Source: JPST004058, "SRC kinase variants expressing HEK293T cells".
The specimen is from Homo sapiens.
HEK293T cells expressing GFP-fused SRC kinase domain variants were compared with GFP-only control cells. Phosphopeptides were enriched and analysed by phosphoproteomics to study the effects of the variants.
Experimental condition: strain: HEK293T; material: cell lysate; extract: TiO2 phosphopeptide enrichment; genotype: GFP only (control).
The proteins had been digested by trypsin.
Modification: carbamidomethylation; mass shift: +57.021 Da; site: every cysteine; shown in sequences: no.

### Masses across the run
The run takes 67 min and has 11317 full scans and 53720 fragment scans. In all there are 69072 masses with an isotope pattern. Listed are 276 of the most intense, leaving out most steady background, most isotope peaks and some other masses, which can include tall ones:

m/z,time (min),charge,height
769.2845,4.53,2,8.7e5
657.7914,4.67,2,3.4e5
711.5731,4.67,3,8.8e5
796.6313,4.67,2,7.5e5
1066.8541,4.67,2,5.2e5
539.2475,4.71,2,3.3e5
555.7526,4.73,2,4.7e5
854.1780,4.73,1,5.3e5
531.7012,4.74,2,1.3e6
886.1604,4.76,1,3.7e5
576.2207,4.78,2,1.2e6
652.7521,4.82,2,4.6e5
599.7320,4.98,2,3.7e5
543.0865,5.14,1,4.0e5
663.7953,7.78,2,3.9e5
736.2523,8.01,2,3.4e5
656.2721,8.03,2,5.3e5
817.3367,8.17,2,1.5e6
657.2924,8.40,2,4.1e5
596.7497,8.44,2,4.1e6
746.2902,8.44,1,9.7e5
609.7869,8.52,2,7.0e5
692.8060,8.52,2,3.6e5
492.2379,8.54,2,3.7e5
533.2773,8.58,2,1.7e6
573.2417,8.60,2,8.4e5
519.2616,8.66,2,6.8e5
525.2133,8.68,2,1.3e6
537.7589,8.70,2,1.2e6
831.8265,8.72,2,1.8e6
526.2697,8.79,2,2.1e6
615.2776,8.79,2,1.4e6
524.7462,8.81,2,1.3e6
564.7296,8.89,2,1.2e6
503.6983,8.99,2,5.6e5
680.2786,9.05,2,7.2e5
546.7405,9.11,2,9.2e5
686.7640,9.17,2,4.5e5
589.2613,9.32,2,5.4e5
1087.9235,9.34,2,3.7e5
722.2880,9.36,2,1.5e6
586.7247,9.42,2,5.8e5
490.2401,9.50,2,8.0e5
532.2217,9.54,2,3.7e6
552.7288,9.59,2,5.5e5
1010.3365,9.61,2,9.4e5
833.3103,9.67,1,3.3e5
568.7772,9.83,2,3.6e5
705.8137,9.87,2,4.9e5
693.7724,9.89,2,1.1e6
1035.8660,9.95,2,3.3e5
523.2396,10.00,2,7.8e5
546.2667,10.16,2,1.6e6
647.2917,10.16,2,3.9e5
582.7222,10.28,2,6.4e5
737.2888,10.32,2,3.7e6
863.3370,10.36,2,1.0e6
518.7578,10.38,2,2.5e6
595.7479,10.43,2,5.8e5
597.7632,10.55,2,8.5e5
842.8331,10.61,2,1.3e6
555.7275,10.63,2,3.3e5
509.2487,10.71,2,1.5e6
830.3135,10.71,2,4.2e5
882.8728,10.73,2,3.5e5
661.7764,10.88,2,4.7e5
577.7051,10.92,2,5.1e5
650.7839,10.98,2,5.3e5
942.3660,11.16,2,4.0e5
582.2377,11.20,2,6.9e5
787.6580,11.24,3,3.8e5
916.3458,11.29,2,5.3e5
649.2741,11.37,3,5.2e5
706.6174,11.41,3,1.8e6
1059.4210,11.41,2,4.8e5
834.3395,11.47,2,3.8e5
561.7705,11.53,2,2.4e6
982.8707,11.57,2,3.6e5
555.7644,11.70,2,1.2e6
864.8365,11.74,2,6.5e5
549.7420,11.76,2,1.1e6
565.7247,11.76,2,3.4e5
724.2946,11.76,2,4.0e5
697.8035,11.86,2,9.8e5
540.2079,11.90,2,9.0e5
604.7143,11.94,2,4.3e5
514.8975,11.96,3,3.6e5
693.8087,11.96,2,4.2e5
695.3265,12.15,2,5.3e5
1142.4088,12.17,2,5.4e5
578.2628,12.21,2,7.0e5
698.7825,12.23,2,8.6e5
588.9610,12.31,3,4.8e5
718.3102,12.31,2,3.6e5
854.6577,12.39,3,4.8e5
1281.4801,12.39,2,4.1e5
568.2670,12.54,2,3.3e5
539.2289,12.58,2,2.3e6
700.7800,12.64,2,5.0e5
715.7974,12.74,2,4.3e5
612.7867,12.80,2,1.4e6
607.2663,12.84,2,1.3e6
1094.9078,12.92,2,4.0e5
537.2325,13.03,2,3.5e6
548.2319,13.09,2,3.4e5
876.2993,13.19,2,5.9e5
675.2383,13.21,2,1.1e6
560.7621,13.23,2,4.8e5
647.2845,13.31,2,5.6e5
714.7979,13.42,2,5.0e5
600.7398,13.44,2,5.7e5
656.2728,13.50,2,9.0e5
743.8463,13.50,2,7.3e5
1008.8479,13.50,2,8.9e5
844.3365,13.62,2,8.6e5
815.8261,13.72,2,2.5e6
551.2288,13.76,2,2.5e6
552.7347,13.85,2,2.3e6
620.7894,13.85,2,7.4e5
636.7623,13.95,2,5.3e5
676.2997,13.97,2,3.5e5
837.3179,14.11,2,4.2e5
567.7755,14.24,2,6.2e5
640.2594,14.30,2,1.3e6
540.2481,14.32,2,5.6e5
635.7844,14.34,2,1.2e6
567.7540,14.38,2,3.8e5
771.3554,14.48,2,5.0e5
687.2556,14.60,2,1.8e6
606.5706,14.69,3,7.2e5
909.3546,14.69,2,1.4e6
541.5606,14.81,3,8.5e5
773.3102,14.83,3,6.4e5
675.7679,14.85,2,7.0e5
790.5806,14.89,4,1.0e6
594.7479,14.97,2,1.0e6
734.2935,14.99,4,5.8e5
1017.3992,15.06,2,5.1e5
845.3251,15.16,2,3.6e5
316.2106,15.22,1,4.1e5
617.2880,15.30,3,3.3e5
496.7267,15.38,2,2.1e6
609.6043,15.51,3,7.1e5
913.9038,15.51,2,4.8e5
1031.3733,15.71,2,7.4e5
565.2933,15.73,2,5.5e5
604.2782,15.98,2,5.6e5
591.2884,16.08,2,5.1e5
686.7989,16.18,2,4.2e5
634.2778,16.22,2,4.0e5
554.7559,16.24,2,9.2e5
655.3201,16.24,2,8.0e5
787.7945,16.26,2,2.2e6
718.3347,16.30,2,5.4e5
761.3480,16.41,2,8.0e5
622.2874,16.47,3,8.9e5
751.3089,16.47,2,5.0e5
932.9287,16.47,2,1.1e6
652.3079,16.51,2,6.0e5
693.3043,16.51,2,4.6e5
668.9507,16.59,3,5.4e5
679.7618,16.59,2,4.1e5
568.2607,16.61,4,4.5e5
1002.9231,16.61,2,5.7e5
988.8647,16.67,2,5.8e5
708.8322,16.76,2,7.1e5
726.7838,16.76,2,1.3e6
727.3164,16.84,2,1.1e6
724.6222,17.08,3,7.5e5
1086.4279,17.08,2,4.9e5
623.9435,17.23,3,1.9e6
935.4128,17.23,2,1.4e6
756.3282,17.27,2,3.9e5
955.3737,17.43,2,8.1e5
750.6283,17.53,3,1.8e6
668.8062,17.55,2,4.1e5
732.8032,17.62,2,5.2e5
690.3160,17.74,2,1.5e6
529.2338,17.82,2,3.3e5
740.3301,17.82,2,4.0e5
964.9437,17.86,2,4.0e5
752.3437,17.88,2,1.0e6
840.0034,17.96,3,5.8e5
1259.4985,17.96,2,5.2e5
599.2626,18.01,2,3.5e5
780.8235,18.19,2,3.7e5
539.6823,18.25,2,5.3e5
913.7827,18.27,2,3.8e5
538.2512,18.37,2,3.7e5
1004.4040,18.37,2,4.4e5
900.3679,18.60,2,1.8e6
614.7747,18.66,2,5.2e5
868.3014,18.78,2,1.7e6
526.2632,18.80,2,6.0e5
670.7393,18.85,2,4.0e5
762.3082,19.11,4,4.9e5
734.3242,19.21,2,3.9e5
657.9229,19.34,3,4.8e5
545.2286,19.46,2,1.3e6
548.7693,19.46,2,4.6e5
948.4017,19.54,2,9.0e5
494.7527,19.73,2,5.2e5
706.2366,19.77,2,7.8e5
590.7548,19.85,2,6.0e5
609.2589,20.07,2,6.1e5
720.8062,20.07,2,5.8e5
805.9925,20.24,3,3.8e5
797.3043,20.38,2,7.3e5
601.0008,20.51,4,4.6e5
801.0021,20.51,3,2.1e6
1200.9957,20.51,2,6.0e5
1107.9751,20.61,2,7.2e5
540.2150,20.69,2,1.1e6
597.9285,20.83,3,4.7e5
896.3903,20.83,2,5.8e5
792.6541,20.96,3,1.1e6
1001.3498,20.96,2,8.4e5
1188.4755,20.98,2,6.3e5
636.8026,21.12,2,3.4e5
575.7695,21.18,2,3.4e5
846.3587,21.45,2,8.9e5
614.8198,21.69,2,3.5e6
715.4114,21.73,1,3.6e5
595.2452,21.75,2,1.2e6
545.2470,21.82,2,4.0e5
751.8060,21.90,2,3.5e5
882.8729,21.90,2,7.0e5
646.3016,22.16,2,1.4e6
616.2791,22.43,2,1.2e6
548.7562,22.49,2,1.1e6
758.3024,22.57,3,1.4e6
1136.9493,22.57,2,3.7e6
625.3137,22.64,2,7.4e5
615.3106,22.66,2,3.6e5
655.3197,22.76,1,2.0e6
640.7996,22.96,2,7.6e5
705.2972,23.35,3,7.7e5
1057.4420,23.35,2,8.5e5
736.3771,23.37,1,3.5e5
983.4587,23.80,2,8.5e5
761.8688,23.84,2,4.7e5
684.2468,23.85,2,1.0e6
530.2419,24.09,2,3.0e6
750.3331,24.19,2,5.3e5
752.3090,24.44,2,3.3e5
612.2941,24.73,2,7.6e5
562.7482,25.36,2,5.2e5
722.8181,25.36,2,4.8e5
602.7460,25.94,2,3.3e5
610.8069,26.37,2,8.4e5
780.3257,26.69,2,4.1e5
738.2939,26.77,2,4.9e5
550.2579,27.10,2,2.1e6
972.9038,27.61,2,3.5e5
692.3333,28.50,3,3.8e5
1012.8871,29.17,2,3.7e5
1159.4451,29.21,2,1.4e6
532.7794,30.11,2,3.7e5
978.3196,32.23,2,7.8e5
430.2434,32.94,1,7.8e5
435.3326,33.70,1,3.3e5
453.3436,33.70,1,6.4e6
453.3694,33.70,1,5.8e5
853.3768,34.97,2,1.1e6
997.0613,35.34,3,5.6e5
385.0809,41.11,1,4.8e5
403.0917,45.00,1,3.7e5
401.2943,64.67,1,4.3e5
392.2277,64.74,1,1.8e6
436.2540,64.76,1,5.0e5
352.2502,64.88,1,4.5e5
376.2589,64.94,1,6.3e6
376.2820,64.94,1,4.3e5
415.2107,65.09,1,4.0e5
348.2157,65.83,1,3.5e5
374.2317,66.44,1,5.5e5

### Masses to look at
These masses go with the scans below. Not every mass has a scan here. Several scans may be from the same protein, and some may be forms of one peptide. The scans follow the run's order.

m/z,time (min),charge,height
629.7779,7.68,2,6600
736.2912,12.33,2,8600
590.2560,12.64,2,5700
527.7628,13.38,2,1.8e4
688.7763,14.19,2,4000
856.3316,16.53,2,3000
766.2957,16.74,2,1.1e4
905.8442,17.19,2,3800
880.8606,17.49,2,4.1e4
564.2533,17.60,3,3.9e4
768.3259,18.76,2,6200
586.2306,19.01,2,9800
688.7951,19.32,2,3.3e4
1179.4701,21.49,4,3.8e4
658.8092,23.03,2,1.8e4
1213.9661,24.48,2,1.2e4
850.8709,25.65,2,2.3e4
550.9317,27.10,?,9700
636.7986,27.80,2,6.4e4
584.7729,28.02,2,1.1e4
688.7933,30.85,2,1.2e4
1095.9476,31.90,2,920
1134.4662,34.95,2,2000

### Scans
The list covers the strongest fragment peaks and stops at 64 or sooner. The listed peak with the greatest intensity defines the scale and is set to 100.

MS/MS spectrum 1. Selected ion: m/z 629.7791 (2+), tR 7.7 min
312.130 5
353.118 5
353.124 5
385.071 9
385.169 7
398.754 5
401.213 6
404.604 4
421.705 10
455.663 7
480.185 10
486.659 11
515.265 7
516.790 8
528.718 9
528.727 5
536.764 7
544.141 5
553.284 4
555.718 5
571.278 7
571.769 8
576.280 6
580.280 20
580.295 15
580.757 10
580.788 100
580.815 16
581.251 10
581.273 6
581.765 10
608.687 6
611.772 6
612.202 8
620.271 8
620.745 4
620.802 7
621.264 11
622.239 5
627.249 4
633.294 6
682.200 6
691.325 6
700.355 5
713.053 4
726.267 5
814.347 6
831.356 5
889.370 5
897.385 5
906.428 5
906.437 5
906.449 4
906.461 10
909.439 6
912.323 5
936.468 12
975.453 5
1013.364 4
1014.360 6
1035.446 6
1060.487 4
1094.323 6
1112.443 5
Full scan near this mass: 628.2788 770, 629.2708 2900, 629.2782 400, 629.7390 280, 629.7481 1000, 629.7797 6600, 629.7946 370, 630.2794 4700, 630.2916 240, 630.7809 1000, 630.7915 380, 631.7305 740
Peak identities: 906.437 is y8; 353.124 is b3; 912.323 is b8; 1013.364 is b9; 1112.443 is b10; 975.453 is y9-H3PO4; 814.347 is b8-H3PO4; 580.788 is precursor-H3PO4^2; 621.264 is precursor-NH3^2
Proposed peptide: KGS[Phospho]PCQSSTVK [high, 98%]
From: Unconventional myosin-IXa (MYO9A, B2RTY4)

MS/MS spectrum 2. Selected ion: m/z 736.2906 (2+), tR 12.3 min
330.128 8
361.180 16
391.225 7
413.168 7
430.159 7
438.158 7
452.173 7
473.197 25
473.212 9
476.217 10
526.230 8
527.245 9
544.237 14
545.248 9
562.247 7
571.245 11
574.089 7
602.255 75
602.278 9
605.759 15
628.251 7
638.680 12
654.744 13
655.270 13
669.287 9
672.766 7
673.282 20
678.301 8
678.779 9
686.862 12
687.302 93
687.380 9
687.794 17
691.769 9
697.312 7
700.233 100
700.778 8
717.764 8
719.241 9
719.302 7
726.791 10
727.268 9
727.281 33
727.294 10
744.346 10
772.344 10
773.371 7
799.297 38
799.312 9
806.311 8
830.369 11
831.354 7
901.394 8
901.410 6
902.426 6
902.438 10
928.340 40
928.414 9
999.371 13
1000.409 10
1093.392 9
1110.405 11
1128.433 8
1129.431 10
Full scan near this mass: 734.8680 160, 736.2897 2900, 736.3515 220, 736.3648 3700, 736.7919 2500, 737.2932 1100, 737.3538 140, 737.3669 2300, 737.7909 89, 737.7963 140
Peak identities: 361.180 is y3; 476.217 is y4; 700.233 is y6; 799.297 is y7; 928.340 is y8; 999.371 is y9; 1128.433 is y10; 700.778 is y13^2; 473.197 is b5; 544.237 is b6; 673.282 is b7; 772.344 is b8; 602.255 is y6-H3PO4; 830.369 is y8-H3PO4; 901.394 is y9-H3PO4; 1110.405 is y10-H2O; 691.769 is y13-H2O^2; 526.230 is b6-H2O; 655.270 is b7-H2O; 1093.392 is b11-H2O; 687.302 is precursor-H3PO4^2; 727.281 is precursor-H2O^2; 330.128 is EAE internal; 1129.431 is y10 iso1
Proposed peptide: AGSQEAEVGS[Phospho]DGER [high, 99%]
From: F-box only protein 10 (FBXO10, Q9UK96)

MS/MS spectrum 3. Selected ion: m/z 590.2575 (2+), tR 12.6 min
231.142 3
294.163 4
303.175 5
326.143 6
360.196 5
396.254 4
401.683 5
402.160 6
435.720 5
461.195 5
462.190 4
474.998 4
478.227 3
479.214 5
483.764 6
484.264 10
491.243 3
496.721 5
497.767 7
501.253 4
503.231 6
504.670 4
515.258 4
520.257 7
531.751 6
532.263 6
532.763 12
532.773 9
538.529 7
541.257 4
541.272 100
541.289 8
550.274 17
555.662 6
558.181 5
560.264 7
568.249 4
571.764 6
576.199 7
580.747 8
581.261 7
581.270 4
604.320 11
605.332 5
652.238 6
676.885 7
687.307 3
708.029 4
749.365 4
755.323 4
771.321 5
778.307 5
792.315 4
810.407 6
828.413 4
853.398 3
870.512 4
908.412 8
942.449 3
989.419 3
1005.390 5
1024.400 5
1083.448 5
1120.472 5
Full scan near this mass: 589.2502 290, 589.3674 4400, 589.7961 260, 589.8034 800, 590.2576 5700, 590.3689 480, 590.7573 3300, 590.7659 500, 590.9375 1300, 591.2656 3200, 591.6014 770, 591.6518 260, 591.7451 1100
Peak identities: 303.175 is y2; 360.196 is y3; 604.320 is y5; 771.321 is y6; 576.199 is b4; 1005.390 is b8; 810.407 is y7-H3PO4; 483.764 is y8-H3PO4^2; 558.181 is b4-H2O; 541.272 is precursor-H3PO4^2; 581.261 is precursor-H2O^2
Proposed peptide: DRHS[Phospho]PFGQR [high, 99%]
From: Zinc finger protein 608 (ZNF608, Q9ULD9)

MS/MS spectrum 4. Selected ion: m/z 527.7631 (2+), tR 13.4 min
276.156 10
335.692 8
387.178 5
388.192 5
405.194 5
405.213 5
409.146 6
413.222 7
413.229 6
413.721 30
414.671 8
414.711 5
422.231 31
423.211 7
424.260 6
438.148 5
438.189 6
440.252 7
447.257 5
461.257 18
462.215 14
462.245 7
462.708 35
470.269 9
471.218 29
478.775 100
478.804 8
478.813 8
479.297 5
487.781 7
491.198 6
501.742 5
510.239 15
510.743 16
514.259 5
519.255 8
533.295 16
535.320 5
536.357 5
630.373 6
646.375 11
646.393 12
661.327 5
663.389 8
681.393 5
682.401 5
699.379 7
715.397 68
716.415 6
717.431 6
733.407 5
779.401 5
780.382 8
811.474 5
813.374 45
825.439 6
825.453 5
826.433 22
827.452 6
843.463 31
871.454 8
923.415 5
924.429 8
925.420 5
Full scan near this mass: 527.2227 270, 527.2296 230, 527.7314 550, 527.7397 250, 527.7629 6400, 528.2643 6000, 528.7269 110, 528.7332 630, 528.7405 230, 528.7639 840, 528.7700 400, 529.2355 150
Peak identities: 276.156 is y2; 405.194 is y3; 533.295 is y4; 646.375 is y5; 813.374 is y6; 471.218 is y7^2; 409.146 is b3; 715.397 is y6-H3PO4; 843.463 is y7-H3PO4; 923.415 is y7-H2O; 422.231 is y7-H3PO4^2; 462.215 is y7-H2O^2; 462.708 is y7-NH3^2; 424.260 is b4-H3PO4; 681.393 is b6-H3PO4; 478.775 is precursor-H3PO4^2; 519.255 is precursor-NH3^2
Proposed peptide: IQS[Phospho]IKEEK [fairly high, 95%]
From: Unconventional myosin-IXb (MYO9B, Q13459) (or a close relative)

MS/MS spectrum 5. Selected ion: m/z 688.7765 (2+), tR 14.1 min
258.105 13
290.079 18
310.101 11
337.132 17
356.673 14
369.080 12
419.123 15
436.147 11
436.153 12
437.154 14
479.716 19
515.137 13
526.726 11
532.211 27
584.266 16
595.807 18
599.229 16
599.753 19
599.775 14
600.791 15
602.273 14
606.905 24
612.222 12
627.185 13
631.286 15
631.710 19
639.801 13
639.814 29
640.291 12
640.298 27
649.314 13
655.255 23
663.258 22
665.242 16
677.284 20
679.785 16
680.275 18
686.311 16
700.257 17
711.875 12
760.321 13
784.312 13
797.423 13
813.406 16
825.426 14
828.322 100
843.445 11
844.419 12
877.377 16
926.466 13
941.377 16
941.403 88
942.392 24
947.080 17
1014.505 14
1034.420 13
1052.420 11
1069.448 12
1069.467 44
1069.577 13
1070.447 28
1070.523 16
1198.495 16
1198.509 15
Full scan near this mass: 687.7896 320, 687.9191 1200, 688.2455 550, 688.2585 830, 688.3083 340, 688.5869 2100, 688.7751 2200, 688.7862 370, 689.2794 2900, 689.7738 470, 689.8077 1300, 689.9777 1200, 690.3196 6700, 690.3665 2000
Peak identities: 436.147 is y3; 677.284 is y5; 700.257 is b6; 828.322 is b7; 941.403 is b8; 1069.448 is b9; 1198.495 is b10; 599.753 is b10^2; 290.079 is y2-H2O; 419.123 is y3-NH3; 532.211 is y4-NH3; 760.321 is y6-H2O; 602.273 is b6-H3PO4; 1052.420 is b9-NH3; 526.726 is b9-NH3^2
Proposed peptide: KSSS[Phospho]ETQIQEC [low, 45%]; or KSS[Phospho]SETQIQEC [very low, 25%]; or KS[Phospho]SSETQIQEC [very low, 20%]
From: DNA repair and recombination protein RAD54-like (RAD54L, Q92698)

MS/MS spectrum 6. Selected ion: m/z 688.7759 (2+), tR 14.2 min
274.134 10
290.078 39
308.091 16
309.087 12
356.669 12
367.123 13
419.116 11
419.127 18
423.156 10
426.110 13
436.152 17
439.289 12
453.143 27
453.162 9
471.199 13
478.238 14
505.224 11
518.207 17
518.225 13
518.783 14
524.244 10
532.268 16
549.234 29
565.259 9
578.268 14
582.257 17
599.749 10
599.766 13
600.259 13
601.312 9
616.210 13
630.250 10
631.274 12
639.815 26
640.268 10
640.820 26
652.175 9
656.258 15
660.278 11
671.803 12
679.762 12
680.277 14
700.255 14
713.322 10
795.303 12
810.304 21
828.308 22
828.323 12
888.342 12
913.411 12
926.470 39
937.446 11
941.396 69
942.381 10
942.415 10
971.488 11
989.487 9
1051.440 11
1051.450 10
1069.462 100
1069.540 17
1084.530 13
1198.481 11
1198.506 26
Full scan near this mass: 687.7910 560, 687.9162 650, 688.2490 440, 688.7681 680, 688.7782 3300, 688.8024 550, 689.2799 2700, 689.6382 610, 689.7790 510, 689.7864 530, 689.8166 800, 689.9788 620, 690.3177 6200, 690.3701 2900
Peak identities: 308.091 is y2; 436.152 is y3; 549.234 is y4; 700.255 is b6; 828.308 is b7; 941.396 is b8; 471.199 is b8^2; 1069.462 is b9; 1198.506 is b10; 599.749 is b10^2; 290.078 is y2-H2O; 419.127 is y3-NH3; 660.278 is y5-NH3; 453.143 is b4-NH3; 810.304 is b7-H2O; 971.488 is b9-H3PO4; 1051.450 is b9-H2O; 679.762 is precursor-H2O^2
Proposed peptide: KSSS[Phospho]ETQIQEC [low, 45%]; or KSS[Phospho]SETQIQEC [very low, 25%]; or KS[Phospho]SSETQIQEC [very low, 20%]
From: DNA repair and recombination protein RAD54-like (RAD54L, Q92698)

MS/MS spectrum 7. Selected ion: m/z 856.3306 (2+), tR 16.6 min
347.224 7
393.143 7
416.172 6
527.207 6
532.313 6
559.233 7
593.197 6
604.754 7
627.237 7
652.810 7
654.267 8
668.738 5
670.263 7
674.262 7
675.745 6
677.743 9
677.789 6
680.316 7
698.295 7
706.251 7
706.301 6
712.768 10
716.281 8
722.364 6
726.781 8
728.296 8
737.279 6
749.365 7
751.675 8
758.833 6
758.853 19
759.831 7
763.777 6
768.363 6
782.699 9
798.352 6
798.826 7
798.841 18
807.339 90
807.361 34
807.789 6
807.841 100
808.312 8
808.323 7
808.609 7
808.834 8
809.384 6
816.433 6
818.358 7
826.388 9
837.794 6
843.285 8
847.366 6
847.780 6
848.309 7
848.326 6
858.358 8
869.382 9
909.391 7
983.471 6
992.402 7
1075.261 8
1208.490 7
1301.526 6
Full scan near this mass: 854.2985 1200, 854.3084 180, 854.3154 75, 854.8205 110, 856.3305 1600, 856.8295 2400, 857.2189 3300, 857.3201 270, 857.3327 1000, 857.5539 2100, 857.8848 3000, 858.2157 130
Peak identities: 347.224 is y3; 869.382 is y8; 1301.526 is y12; 843.285 is b7; 674.262 is b6-H3PO4; 677.743 is b13-H3PO4^2; 807.339 is precursor-H3PO4^2; 807.841 is precursor-H3PO4^2 iso1
Proposed peptide: RSS[Phospho]PPS[Phospho]AGNS[Phospho]PSSLK [very low, 20%]; or RS[Phospho]S[Phospho]PPSAGNS[Phospho]PSSLK [very low, 10%]; or RS[Phospho]SPPS[Phospho]AGNS[Phospho]PSSLK [very low, 5%]; or RSS[Phospho]PPS[Phospho]AGNSPS[Phospho]SLK [very low, 5%]; or something else [low, 60%]
From: Krueppel-like factor 3 (KLF3, P57682), if the peptide is right

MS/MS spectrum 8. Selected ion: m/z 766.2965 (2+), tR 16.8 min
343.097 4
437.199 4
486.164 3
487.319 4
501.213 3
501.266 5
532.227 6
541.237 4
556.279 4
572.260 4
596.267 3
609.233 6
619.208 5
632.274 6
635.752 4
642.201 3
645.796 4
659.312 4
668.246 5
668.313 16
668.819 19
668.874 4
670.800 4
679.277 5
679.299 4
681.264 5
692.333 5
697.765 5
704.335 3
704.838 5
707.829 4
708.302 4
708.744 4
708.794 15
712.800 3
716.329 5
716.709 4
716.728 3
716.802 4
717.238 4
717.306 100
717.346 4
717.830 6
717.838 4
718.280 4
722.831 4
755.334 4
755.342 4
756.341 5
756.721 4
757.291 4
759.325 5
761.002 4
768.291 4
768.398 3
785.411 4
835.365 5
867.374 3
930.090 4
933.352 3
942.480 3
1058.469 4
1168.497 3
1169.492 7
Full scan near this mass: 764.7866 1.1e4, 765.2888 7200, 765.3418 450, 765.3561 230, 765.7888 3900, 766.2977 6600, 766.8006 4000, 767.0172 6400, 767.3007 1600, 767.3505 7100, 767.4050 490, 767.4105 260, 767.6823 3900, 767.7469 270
Peak identities: 755.334 is y7; 697.765 is y12^2; 933.352 is b8; 501.266 is y5-H3PO4; 785.411 is y8-H3PO4; 541.237 is y10-H2O^2; 1168.497 is y11-H3PO4; 679.277 is b6-H3PO4; 835.365 is b8-H3PO4; 717.306 is precursor-H3PO4^2; 757.291 is precursor-H2O^2
Proposed peptide: HQS[Phospho]ESQGVGLS[Phospho]DK [low, 60%]; or HQSES[Phospho]QGVGLS[Phospho]DK [very low, 30%]
From: Breast cancer type 1 susceptibility protein (BRCA1, P38398)

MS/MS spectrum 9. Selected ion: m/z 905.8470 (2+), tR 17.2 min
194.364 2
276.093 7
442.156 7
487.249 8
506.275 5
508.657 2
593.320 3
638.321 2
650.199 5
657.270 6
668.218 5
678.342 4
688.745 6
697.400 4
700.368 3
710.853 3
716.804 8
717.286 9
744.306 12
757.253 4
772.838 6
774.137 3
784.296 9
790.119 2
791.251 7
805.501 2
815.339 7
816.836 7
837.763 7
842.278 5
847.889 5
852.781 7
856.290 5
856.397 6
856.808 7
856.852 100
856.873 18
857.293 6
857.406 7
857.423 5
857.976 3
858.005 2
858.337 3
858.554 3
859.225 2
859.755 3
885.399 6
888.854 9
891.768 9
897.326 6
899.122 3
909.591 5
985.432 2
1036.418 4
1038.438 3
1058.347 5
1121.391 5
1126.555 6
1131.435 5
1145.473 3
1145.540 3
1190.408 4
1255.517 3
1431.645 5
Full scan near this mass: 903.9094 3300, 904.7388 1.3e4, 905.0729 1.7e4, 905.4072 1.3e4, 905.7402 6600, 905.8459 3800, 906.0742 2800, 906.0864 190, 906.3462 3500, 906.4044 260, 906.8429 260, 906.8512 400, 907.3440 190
Peak identities: 506.275 is y4; 815.339 is y14^2; 668.218 is b5; 842.278 is b7; 1058.347 is b9; 1038.438 is y9-H2O; 650.199 is b5-H2O; 657.270 is b6-H3PO4; 744.306 is b7-H3PO4; 856.852 is precursor-H3PO4^2; 897.326 is precursor-NH3^2
Proposed peptide: T[Phospho]PTCQSSTDCSPYAR [medium, 80%]; or something else [very low, 20%]
From: Kinesin-like protein KIF20A (KIF20A, O95235), if the peptide is right

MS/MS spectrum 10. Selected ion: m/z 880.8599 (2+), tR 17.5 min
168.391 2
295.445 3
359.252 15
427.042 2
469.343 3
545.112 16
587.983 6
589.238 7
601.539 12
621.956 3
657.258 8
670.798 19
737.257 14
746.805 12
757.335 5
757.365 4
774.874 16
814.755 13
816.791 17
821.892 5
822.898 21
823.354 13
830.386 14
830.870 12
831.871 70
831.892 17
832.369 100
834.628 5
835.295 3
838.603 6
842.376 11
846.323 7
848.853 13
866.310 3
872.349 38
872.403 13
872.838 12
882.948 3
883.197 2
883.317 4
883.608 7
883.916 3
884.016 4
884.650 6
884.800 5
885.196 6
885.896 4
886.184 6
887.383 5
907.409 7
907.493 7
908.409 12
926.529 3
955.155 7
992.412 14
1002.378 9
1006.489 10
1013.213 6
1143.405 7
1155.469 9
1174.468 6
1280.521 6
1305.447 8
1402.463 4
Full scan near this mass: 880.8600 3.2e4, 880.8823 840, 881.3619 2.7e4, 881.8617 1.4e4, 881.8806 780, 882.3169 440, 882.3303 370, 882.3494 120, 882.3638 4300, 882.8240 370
Peak identities: 907.409 is y9; 1006.489 is y10; 823.354 is y16^2; 1143.405 is b11; 1402.463 is b14; 737.257 is b15^2; 1155.469 is y11-H2O; 657.258 is b7-H3PO4; 831.871 is precursor-H3PO4^2; 872.349 is precursor-NH3^2; 832.369 is precursor-H3PO4^2 iso1
Proposed peptide: DSGRGDS[Phospho]VSDSGSDALR [medium, 80%]; or DS[Phospho]GRGDSVSDSGSDALR [very low, 10%]
From: Programmed cell death protein 4 (PDCD4, Q53EL6)

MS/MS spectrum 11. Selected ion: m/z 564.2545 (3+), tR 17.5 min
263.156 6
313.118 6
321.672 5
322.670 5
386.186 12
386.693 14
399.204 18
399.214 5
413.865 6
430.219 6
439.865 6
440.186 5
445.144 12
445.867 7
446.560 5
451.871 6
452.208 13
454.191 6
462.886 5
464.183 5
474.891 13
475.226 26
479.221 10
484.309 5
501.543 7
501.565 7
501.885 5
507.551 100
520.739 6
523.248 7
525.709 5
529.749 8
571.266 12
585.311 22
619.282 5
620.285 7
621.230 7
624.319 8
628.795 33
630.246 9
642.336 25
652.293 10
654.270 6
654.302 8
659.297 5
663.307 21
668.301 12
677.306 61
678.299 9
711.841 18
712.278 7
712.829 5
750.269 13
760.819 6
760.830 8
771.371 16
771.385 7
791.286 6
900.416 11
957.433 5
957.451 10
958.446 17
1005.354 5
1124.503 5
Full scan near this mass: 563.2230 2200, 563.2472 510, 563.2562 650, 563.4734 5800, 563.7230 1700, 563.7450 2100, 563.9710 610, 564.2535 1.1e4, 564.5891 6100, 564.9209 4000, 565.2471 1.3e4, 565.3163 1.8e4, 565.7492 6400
Peak identities: 399.214 is y3; 585.311 is y5; 642.336 is y6; 321.672 is y6^2; 771.371 is y7; 386.186 is y7^2; 900.416 is y8; 957.433 is y9; 479.221 is y9^2; 529.749 is y10^2; 628.795 is y12^2; 760.819 is y14^2; 507.551 is y14^3; 624.319 is y6-H2O; 520.739 is y10-H2O^2; 571.266 is y11-H2O^2; 620.285 is y12-NH3^2; 663.307 is y13-H3PO4^2; 711.841 is y14-H3PO4^2; 621.230 is PS[Phospho]PTTG internal
Proposed peptide: AVPS[Phospho]PTTGEEGSVHSR [fairly high, 95%]
From: Isoform 2 of NHS-like protein 1 (NHSL1, Q5SYE7-2) (or a close relative)

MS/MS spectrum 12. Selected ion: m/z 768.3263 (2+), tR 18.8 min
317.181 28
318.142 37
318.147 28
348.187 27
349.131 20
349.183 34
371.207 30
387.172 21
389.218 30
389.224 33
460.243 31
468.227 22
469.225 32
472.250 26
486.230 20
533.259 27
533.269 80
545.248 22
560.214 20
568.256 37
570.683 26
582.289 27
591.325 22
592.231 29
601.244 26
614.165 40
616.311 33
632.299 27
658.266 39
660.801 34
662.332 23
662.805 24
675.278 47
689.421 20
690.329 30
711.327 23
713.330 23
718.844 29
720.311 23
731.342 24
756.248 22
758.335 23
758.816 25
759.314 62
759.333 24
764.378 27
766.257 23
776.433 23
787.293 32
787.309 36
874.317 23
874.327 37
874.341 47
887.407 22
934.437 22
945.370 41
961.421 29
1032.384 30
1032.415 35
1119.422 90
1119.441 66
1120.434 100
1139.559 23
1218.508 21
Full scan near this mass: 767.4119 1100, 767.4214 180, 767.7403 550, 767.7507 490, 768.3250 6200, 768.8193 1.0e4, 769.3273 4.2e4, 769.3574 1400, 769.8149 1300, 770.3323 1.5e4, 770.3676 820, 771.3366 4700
Peak identities: 349.183 is y3; 533.269 is y5; 787.293 is y7; 874.327 is y8; 945.370 is y9; 1032.384 is y10; 1119.422 is y11; 560.214 is y11^2; 1218.508 is y12; 675.278 is y13^2; 318.147 is b3; 934.437 is y10-H3PO4; 601.244 is y12-NH3^2; 486.230 is b5-H2O; 731.342 is b8-H2O; 759.314 is precursor-H2O^2; 1120.434 is y11 iso1
Proposed peptide: VSMVSSASSS[Phospho]PSSSR [medium, 80%]; or VSMVSSASS[Phospho]SPSSSR [very low, 15%]
From: DNA-binding protein SATB2 (SATB2, Q9UPW6)

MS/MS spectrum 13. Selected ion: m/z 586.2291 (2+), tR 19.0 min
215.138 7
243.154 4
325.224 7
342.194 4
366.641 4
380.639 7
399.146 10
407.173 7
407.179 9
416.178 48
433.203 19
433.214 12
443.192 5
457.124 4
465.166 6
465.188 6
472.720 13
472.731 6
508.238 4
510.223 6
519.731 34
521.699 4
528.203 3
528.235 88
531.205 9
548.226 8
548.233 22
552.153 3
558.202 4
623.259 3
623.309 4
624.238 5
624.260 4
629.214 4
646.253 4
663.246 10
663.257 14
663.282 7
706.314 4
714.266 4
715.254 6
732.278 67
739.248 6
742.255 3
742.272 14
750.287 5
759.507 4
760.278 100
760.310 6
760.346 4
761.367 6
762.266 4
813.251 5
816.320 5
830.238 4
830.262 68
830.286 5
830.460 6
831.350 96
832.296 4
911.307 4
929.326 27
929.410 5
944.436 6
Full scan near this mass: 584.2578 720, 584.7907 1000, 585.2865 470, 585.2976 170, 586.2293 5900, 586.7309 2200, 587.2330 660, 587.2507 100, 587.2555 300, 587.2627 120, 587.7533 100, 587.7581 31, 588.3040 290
Peak identities: 433.203 is y3; 548.233 is y4; 663.257 is y5; 830.262 is y6; 929.326 is y7; 465.166 is y7^2; 521.699 is y8^2; 624.238 is b5; 739.248 is b6; 416.178 is y3-NH3; 531.205 is y4-NH3; 732.278 is y6-H3PO4; 366.641 is y6-H3PO4^2; 831.350 is y7-H3PO4; 911.307 is y7-H2O; 944.436 is y8-H3PO4; 472.720 is y8-H3PO4^2; 215.138 is a2
Proposed peptide: ELVS[Phospho]DDEER [high, 99%]
From: Breast cancer type 1 susceptibility protein (BRCA1, P38398)

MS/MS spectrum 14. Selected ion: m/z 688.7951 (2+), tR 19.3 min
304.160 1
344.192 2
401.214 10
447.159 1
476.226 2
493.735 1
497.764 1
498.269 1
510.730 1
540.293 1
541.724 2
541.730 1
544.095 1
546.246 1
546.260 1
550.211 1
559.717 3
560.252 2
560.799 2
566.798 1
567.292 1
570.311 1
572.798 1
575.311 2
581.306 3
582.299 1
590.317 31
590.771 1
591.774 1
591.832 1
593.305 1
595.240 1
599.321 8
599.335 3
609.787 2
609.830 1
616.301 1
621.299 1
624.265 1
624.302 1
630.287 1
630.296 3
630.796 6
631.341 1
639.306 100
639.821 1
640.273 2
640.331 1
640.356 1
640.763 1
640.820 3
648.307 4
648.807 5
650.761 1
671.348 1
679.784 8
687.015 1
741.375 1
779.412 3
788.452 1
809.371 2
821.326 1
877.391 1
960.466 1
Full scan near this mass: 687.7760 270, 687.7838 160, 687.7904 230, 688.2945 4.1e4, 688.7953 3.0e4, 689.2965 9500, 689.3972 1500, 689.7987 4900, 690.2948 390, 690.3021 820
Peak identities: 304.160 is y2; 401.214 is y3; 809.371 is b6; 550.211 is y4-H2O; 679.784 is precursor-H2O^2
Proposed peptide: RWSIVS[Phospho]S[Phospho]PER [low, 60%]; or RWS[Phospho]IVSS[Phospho]PER [very low, 30%]
From: Tyrosine-protein phosphatase non-receptor type 13 (PTPN13, Q12923)

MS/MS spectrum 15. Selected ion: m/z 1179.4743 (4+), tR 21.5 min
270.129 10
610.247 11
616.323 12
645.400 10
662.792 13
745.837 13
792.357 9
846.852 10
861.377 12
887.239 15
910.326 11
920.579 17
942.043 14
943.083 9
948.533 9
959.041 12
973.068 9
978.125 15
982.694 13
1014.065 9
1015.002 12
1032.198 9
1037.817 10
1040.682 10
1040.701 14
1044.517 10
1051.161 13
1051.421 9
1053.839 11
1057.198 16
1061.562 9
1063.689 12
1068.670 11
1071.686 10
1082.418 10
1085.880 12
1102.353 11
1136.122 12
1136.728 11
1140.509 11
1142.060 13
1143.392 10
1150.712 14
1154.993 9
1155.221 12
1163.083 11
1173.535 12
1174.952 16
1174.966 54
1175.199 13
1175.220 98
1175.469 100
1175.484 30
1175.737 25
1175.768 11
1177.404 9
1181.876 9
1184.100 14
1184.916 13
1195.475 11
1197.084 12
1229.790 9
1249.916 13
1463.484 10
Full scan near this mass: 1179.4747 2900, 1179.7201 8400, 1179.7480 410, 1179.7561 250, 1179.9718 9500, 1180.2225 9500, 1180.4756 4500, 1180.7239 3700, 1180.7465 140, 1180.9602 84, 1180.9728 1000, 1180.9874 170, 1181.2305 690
Peak identities: no ion series assigned
Proposed peptide: none found

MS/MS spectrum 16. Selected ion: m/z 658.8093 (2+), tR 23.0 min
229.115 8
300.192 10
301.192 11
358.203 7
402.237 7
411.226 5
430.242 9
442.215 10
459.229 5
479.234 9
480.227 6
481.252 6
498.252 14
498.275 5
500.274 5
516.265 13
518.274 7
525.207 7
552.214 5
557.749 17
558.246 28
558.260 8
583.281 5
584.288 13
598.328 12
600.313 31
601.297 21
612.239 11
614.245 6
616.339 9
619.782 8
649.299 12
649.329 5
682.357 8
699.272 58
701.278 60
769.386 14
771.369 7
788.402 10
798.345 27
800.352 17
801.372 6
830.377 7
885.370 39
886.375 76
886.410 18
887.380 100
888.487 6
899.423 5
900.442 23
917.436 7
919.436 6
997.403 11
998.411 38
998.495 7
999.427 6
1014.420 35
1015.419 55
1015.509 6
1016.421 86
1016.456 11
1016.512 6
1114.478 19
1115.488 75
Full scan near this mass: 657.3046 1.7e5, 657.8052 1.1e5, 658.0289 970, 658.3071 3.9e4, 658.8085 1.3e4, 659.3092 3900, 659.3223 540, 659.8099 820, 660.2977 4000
Peak identities: 301.192 is y3; 801.372 is y9; 558.260 is y12^2; 830.377 is b9; 887.380 is b10; 1016.421 is b11; 998.411 is b11-H2O
Proposed peptide: SNKGEEGGAGEPGK [fairly high, 90%]
From: Collagen alpha-1(XIX) chain (COL19A1, Q14993)

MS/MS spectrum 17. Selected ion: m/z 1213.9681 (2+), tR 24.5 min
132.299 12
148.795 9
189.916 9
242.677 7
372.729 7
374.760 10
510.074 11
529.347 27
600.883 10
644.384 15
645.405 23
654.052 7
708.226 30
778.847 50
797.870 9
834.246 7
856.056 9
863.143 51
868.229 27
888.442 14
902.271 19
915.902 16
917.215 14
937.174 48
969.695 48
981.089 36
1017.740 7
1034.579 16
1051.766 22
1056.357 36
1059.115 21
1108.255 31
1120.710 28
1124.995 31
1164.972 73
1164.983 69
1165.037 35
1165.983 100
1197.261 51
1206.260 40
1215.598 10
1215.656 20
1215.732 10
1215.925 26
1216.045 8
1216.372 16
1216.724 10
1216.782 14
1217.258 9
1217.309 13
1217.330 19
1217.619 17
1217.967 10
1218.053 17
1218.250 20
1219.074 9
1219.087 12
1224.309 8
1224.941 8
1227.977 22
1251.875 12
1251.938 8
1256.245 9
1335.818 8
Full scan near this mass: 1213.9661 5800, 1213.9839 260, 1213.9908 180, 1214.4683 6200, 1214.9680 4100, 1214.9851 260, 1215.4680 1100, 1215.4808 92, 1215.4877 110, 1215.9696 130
Peak identities: 529.347 is y4; 644.384 is y5; 888.442 is y7; 1164.972 is precursor-H3PO4^2
Proposed peptide: RKTSS[Phospho]DDES[Phospho]EEDEDDLLQR [very low, 25%]; or RKTS[Phospho]SDDES[Phospho]EEDEDDLLQR [very low, 15%]; or RKTS[Phospho]S[Phospho]DDESEEDEDDLLQR [very low, 10%]; or RKT[Phospho]SSDDES[Phospho]EEDEDDLLQR [very low, 5%]; or something else [low, 45%]
From: U3 small nucleolar RNA-associated protein 18 homolog (UTP18, Q9Y5J1), if the peptide is right

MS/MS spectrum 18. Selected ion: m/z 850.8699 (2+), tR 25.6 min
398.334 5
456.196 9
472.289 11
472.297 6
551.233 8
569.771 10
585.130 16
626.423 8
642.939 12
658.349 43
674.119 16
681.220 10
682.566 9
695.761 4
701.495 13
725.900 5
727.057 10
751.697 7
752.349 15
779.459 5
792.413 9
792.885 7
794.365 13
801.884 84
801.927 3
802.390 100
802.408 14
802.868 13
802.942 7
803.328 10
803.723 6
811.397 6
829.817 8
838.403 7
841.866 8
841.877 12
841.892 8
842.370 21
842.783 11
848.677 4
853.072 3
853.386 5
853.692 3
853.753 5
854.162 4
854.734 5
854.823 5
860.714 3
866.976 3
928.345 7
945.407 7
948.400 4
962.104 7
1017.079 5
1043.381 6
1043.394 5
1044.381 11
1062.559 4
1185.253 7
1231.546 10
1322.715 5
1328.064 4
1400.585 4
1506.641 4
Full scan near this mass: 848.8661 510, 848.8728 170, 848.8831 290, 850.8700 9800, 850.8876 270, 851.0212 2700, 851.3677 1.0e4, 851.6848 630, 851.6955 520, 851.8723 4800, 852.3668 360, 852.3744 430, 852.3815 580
Peak identities: 472.289 is y4; 658.349 is y6; 1400.585 is y12; 928.345 is b8; 1043.381 is b9; 945.407 is b9-H3PO4; 801.884 is precursor-H3PO4^2; 841.866 is precursor-H2O^2; 842.370 is precursor-NH3^2; 802.390 is precursor-H3PO4^2 iso1
Proposed peptide: RGSLEMS[Phospho]SDGEPLSR [low, 60%]; or RGSLEMSS[Phospho]DGEPLSR [very low, 25%]; or something else [very low, 15%]
From: Zinc finger protein AEBP2 (AEBP2, Q6ZN18)

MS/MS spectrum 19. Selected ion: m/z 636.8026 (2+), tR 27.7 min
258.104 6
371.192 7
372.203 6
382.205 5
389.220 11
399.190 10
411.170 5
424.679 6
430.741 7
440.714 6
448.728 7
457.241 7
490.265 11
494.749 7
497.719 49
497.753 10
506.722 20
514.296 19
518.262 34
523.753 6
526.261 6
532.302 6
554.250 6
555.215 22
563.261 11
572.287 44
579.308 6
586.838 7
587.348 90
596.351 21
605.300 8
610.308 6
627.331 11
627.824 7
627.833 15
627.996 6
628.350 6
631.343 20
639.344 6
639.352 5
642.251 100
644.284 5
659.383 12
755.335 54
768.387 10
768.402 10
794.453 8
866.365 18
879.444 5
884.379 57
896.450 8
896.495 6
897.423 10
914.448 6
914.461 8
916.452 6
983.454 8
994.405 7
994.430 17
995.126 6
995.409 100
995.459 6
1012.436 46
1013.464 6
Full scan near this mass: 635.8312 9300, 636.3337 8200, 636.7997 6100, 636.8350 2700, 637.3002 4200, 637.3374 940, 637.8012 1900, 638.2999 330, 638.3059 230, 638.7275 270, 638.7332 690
Peak identities: 555.215 is y5; 642.251 is y6; 755.335 is y7; 884.379 is y8; 1012.436 is y9; 506.722 is y9^2; 563.261 is y10^2; 389.220 is b3; 518.262 is b4; 631.343 is b5; 457.241 is y5-H3PO4; 866.365 is y8-H2O; 914.461 is y9-H3PO4; 994.430 is y9-H2O; 995.409 is y9-NH3; 497.719 is y9-H2O^2; 490.265 is a4; 371.192 is IQE internal
Proposed peptide: FIQELSGSS[Phospho]PK [fairly high, 90%]; or FIQELSGS[Phospho]SPK [very low, 10%]
From: Transcription factor AP-4 (TFAP4, Q01664)

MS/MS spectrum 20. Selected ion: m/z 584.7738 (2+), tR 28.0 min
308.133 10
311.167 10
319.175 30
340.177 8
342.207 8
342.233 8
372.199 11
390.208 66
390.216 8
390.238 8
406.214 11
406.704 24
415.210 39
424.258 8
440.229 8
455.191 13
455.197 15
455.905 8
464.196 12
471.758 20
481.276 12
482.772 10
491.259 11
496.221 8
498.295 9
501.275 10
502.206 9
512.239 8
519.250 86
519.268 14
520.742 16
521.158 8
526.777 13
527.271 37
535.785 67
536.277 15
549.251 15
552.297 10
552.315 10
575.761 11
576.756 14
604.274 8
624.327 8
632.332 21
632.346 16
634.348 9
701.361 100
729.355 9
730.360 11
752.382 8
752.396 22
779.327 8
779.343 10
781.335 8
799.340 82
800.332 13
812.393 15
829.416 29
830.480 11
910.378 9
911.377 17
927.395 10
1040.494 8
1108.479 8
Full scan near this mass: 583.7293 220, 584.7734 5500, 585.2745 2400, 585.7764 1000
Peak identities: 319.175 is y3; 390.208 is y4; 519.250 is y5; 632.332 is y6; 799.340 is y7; 927.395 is y8; 464.196 is y8^2; 1040.494 is y9; 520.742 is y9^2; 549.251 is y10^2; 779.327 is b7; 372.199 is y4-H2O; 701.361 is y7-H3PO4; 781.335 is y7-H2O; 829.416 is y8-H3PO4; 910.378 is y8-NH3; 415.210 is y8-H3PO4^2; 455.197 is y8-H2O^2; 471.758 is y9-H3PO4^2; 512.239 is y9-NH3^2; 552.315 is b6-H3PO4; 752.396 is b8-H3PO4; 535.785 is precursor-H3PO4^2; 575.761 is precursor-H2O^2
Proposed peptide: AGLQS[Phospho]LEASGR [high, 99%]
From: Target of Myb1 membrane trafficking protein (TOM1, O60784)

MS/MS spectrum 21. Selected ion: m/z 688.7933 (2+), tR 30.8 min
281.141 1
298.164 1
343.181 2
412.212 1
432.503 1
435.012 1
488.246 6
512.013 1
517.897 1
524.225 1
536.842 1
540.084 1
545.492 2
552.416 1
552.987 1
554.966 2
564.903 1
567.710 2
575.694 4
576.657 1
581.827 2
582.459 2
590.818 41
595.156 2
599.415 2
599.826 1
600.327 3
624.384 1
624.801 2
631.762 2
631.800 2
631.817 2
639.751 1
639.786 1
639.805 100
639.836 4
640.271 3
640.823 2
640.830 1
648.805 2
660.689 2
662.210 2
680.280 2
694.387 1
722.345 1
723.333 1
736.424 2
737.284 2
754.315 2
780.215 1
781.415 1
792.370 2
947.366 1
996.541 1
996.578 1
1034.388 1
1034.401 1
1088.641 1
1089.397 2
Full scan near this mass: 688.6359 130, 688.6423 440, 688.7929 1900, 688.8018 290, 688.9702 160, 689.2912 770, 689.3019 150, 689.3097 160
Peak identities: 488.246 is y4; 754.315 is y6; 1034.401 is y8; 343.181 is b2; 722.345 is b5; 737.284 is y6-NH3; 412.212 is b3-H3PO4; 639.805 is precursor-H3PO4^2; 680.280 is precursor-NH3^2
Proposed peptide: RWS[Phospho]IVS[Phospho]SPER [fairly high, 90%]; or RWS[Phospho]IVSS[Phospho]PER [very low, 5%]
From: Tyrosine-protein phosphatase non-receptor type 13 (PTPN13, Q12923)

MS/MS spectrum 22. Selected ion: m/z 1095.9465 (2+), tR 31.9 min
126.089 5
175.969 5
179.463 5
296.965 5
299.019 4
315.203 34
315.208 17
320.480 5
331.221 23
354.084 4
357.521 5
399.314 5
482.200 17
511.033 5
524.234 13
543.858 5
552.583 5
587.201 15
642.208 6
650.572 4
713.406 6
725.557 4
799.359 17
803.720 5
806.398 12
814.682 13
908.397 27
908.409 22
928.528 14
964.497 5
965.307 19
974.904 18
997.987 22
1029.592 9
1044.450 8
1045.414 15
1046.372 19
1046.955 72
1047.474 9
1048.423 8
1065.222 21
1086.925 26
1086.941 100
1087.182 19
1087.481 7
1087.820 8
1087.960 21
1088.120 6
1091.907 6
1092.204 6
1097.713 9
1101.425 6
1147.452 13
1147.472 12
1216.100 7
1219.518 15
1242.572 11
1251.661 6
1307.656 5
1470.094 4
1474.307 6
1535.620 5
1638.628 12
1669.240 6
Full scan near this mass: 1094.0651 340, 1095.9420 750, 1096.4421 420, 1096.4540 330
Peak identities: 315.203 is y3; 482.200 is y4; 806.398 is y7; 1242.572 is y11; 799.359 is y14^2; 908.397 is y16^2; 1147.472 is b10; 1046.955 is precursor-H3PO4^2; 1086.941 is precursor-H2O^2
Proposed peptide: EMDMSPEEVVAS[Phospho]PRAS[Phospho]PAK [fairly high, 90%]
From: E3 ubiquitin-protein ligase TRIM32 (TRIM32, Q13049)

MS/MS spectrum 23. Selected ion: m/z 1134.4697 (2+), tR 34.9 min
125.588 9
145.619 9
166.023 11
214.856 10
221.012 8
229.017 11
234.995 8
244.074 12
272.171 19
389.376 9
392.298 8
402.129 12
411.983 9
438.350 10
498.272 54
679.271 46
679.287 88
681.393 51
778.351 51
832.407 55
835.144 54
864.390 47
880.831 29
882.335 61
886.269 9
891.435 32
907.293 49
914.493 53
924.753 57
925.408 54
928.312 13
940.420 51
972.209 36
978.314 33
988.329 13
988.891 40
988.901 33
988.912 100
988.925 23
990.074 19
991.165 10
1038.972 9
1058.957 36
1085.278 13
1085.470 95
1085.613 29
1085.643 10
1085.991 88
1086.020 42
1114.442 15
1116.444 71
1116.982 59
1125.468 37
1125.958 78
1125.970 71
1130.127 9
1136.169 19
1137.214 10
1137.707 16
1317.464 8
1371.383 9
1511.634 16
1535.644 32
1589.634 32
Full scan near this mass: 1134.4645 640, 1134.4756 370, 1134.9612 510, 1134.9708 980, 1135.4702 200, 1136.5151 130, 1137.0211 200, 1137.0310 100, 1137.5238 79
Peak identities: 272.171 is y2; 498.272 is y4; 679.287 is y5; 778.351 is y6; 925.408 is y7; 988.901 is y17^2; 832.407 is b8; 1114.442 is b10; 1589.634 is b14; 1085.470 is precursor-H3PO4^2; 1125.468 is precursor-H2O^2; 1125.958 is precursor-NH3^2; 1125.970 is precursor-H2O^2 iso1
Proposed peptide: YQPLASTAS[Phospho]DNDFVT[Phospho]PEPR [low, 50%]; or YQPLAS[Phospho]TASDNDFVT[Phospho]PEPR [very low, 20%]; or YQPLAST[Phospho]ASDNDFVT[Phospho]PEPR [very low, 15%]
From: Condensin complex subunit 1 (NCAPD2, Q15021)

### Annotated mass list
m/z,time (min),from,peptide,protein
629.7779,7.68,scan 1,KGS[Phospho]PCQSSTVK,MYO9A
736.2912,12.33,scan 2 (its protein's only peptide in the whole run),AGSQEAEVGS[Phospho]DGER,FBXO10 (rests on one peptide)
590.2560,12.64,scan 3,DRHS[Phospho]PFGQR,ZNF608
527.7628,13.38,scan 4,IQS[Phospho]IKEEK,MYO9B (or a close relative)
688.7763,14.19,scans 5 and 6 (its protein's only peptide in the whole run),KSSS[Phospho]ETQIQEC (site uncertain),RAD54L (rests on one peptide)
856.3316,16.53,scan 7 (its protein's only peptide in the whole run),RSS[Phospho]PPS[Phospho]AGNS[Phospho]PSSLK (only a guess),"KLF3, if the peptide is right (rests on one peptide)"
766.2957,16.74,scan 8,HQS[Phospho]ESQGVGLS[Phospho]DK (site uncertain),BRCA1
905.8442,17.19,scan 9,T[Phospho]PTCQSSTDCSPYAR (uncertain),"KIF20A, if the peptide is right"
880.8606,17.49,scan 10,DSGRGDS[Phospho]VSDSGSDALR (site uncertain),PDCD4
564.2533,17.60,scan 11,AVPS[Phospho]PTTGEEGSVHSR,NHSL1 (or a close relative)
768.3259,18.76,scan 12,VSMVSSASSS[Phospho]PSSSR (site uncertain),SATB2
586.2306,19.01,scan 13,ELVS[Phospho]DDEER,BRCA1
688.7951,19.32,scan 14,RWSIVS[Phospho]S[Phospho]PER (site uncertain),PTPN13
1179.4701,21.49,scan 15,unknown,-
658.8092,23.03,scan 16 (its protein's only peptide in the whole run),SNKGEEGGAGEPGK,COL19A1 (rests on one peptide)
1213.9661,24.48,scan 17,RKTSS[Phospho]DDES[Phospho]EEDEDDLLQR (only a guess),"UTP18, if the peptide is right"
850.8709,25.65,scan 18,RGSLEMS[Phospho]SDGEPLSR (site uncertain),AEBP2
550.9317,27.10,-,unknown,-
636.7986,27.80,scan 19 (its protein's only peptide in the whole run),FIQELSGSS[Phospho]PK (site uncertain),TFAP4 (rests on one peptide)
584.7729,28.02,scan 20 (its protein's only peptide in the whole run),AGLQS[Phospho]LEASGR,TOM1 (rests on one peptide)
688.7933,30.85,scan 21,RWS[Phospho]IVS[Phospho]SPER (site uncertain),PTPN13
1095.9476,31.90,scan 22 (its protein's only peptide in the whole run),EMDMSPEEVVAS[Phospho]PRAS[Phospho]PAK,TRIM32 (rests on one peptide)
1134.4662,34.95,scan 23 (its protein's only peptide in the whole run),YQPLASTAS[Phospho]DNDFVT[Phospho]PEPR (site uncertain),NCAPD2 (rests on one peptide)

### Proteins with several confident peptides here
- Scans 8 and 13: 2 peptides of Breast cancer type 1 susceptibility protein (BRCA1, P38398). These scans cover residues 1326-1347 of its 1863 residues.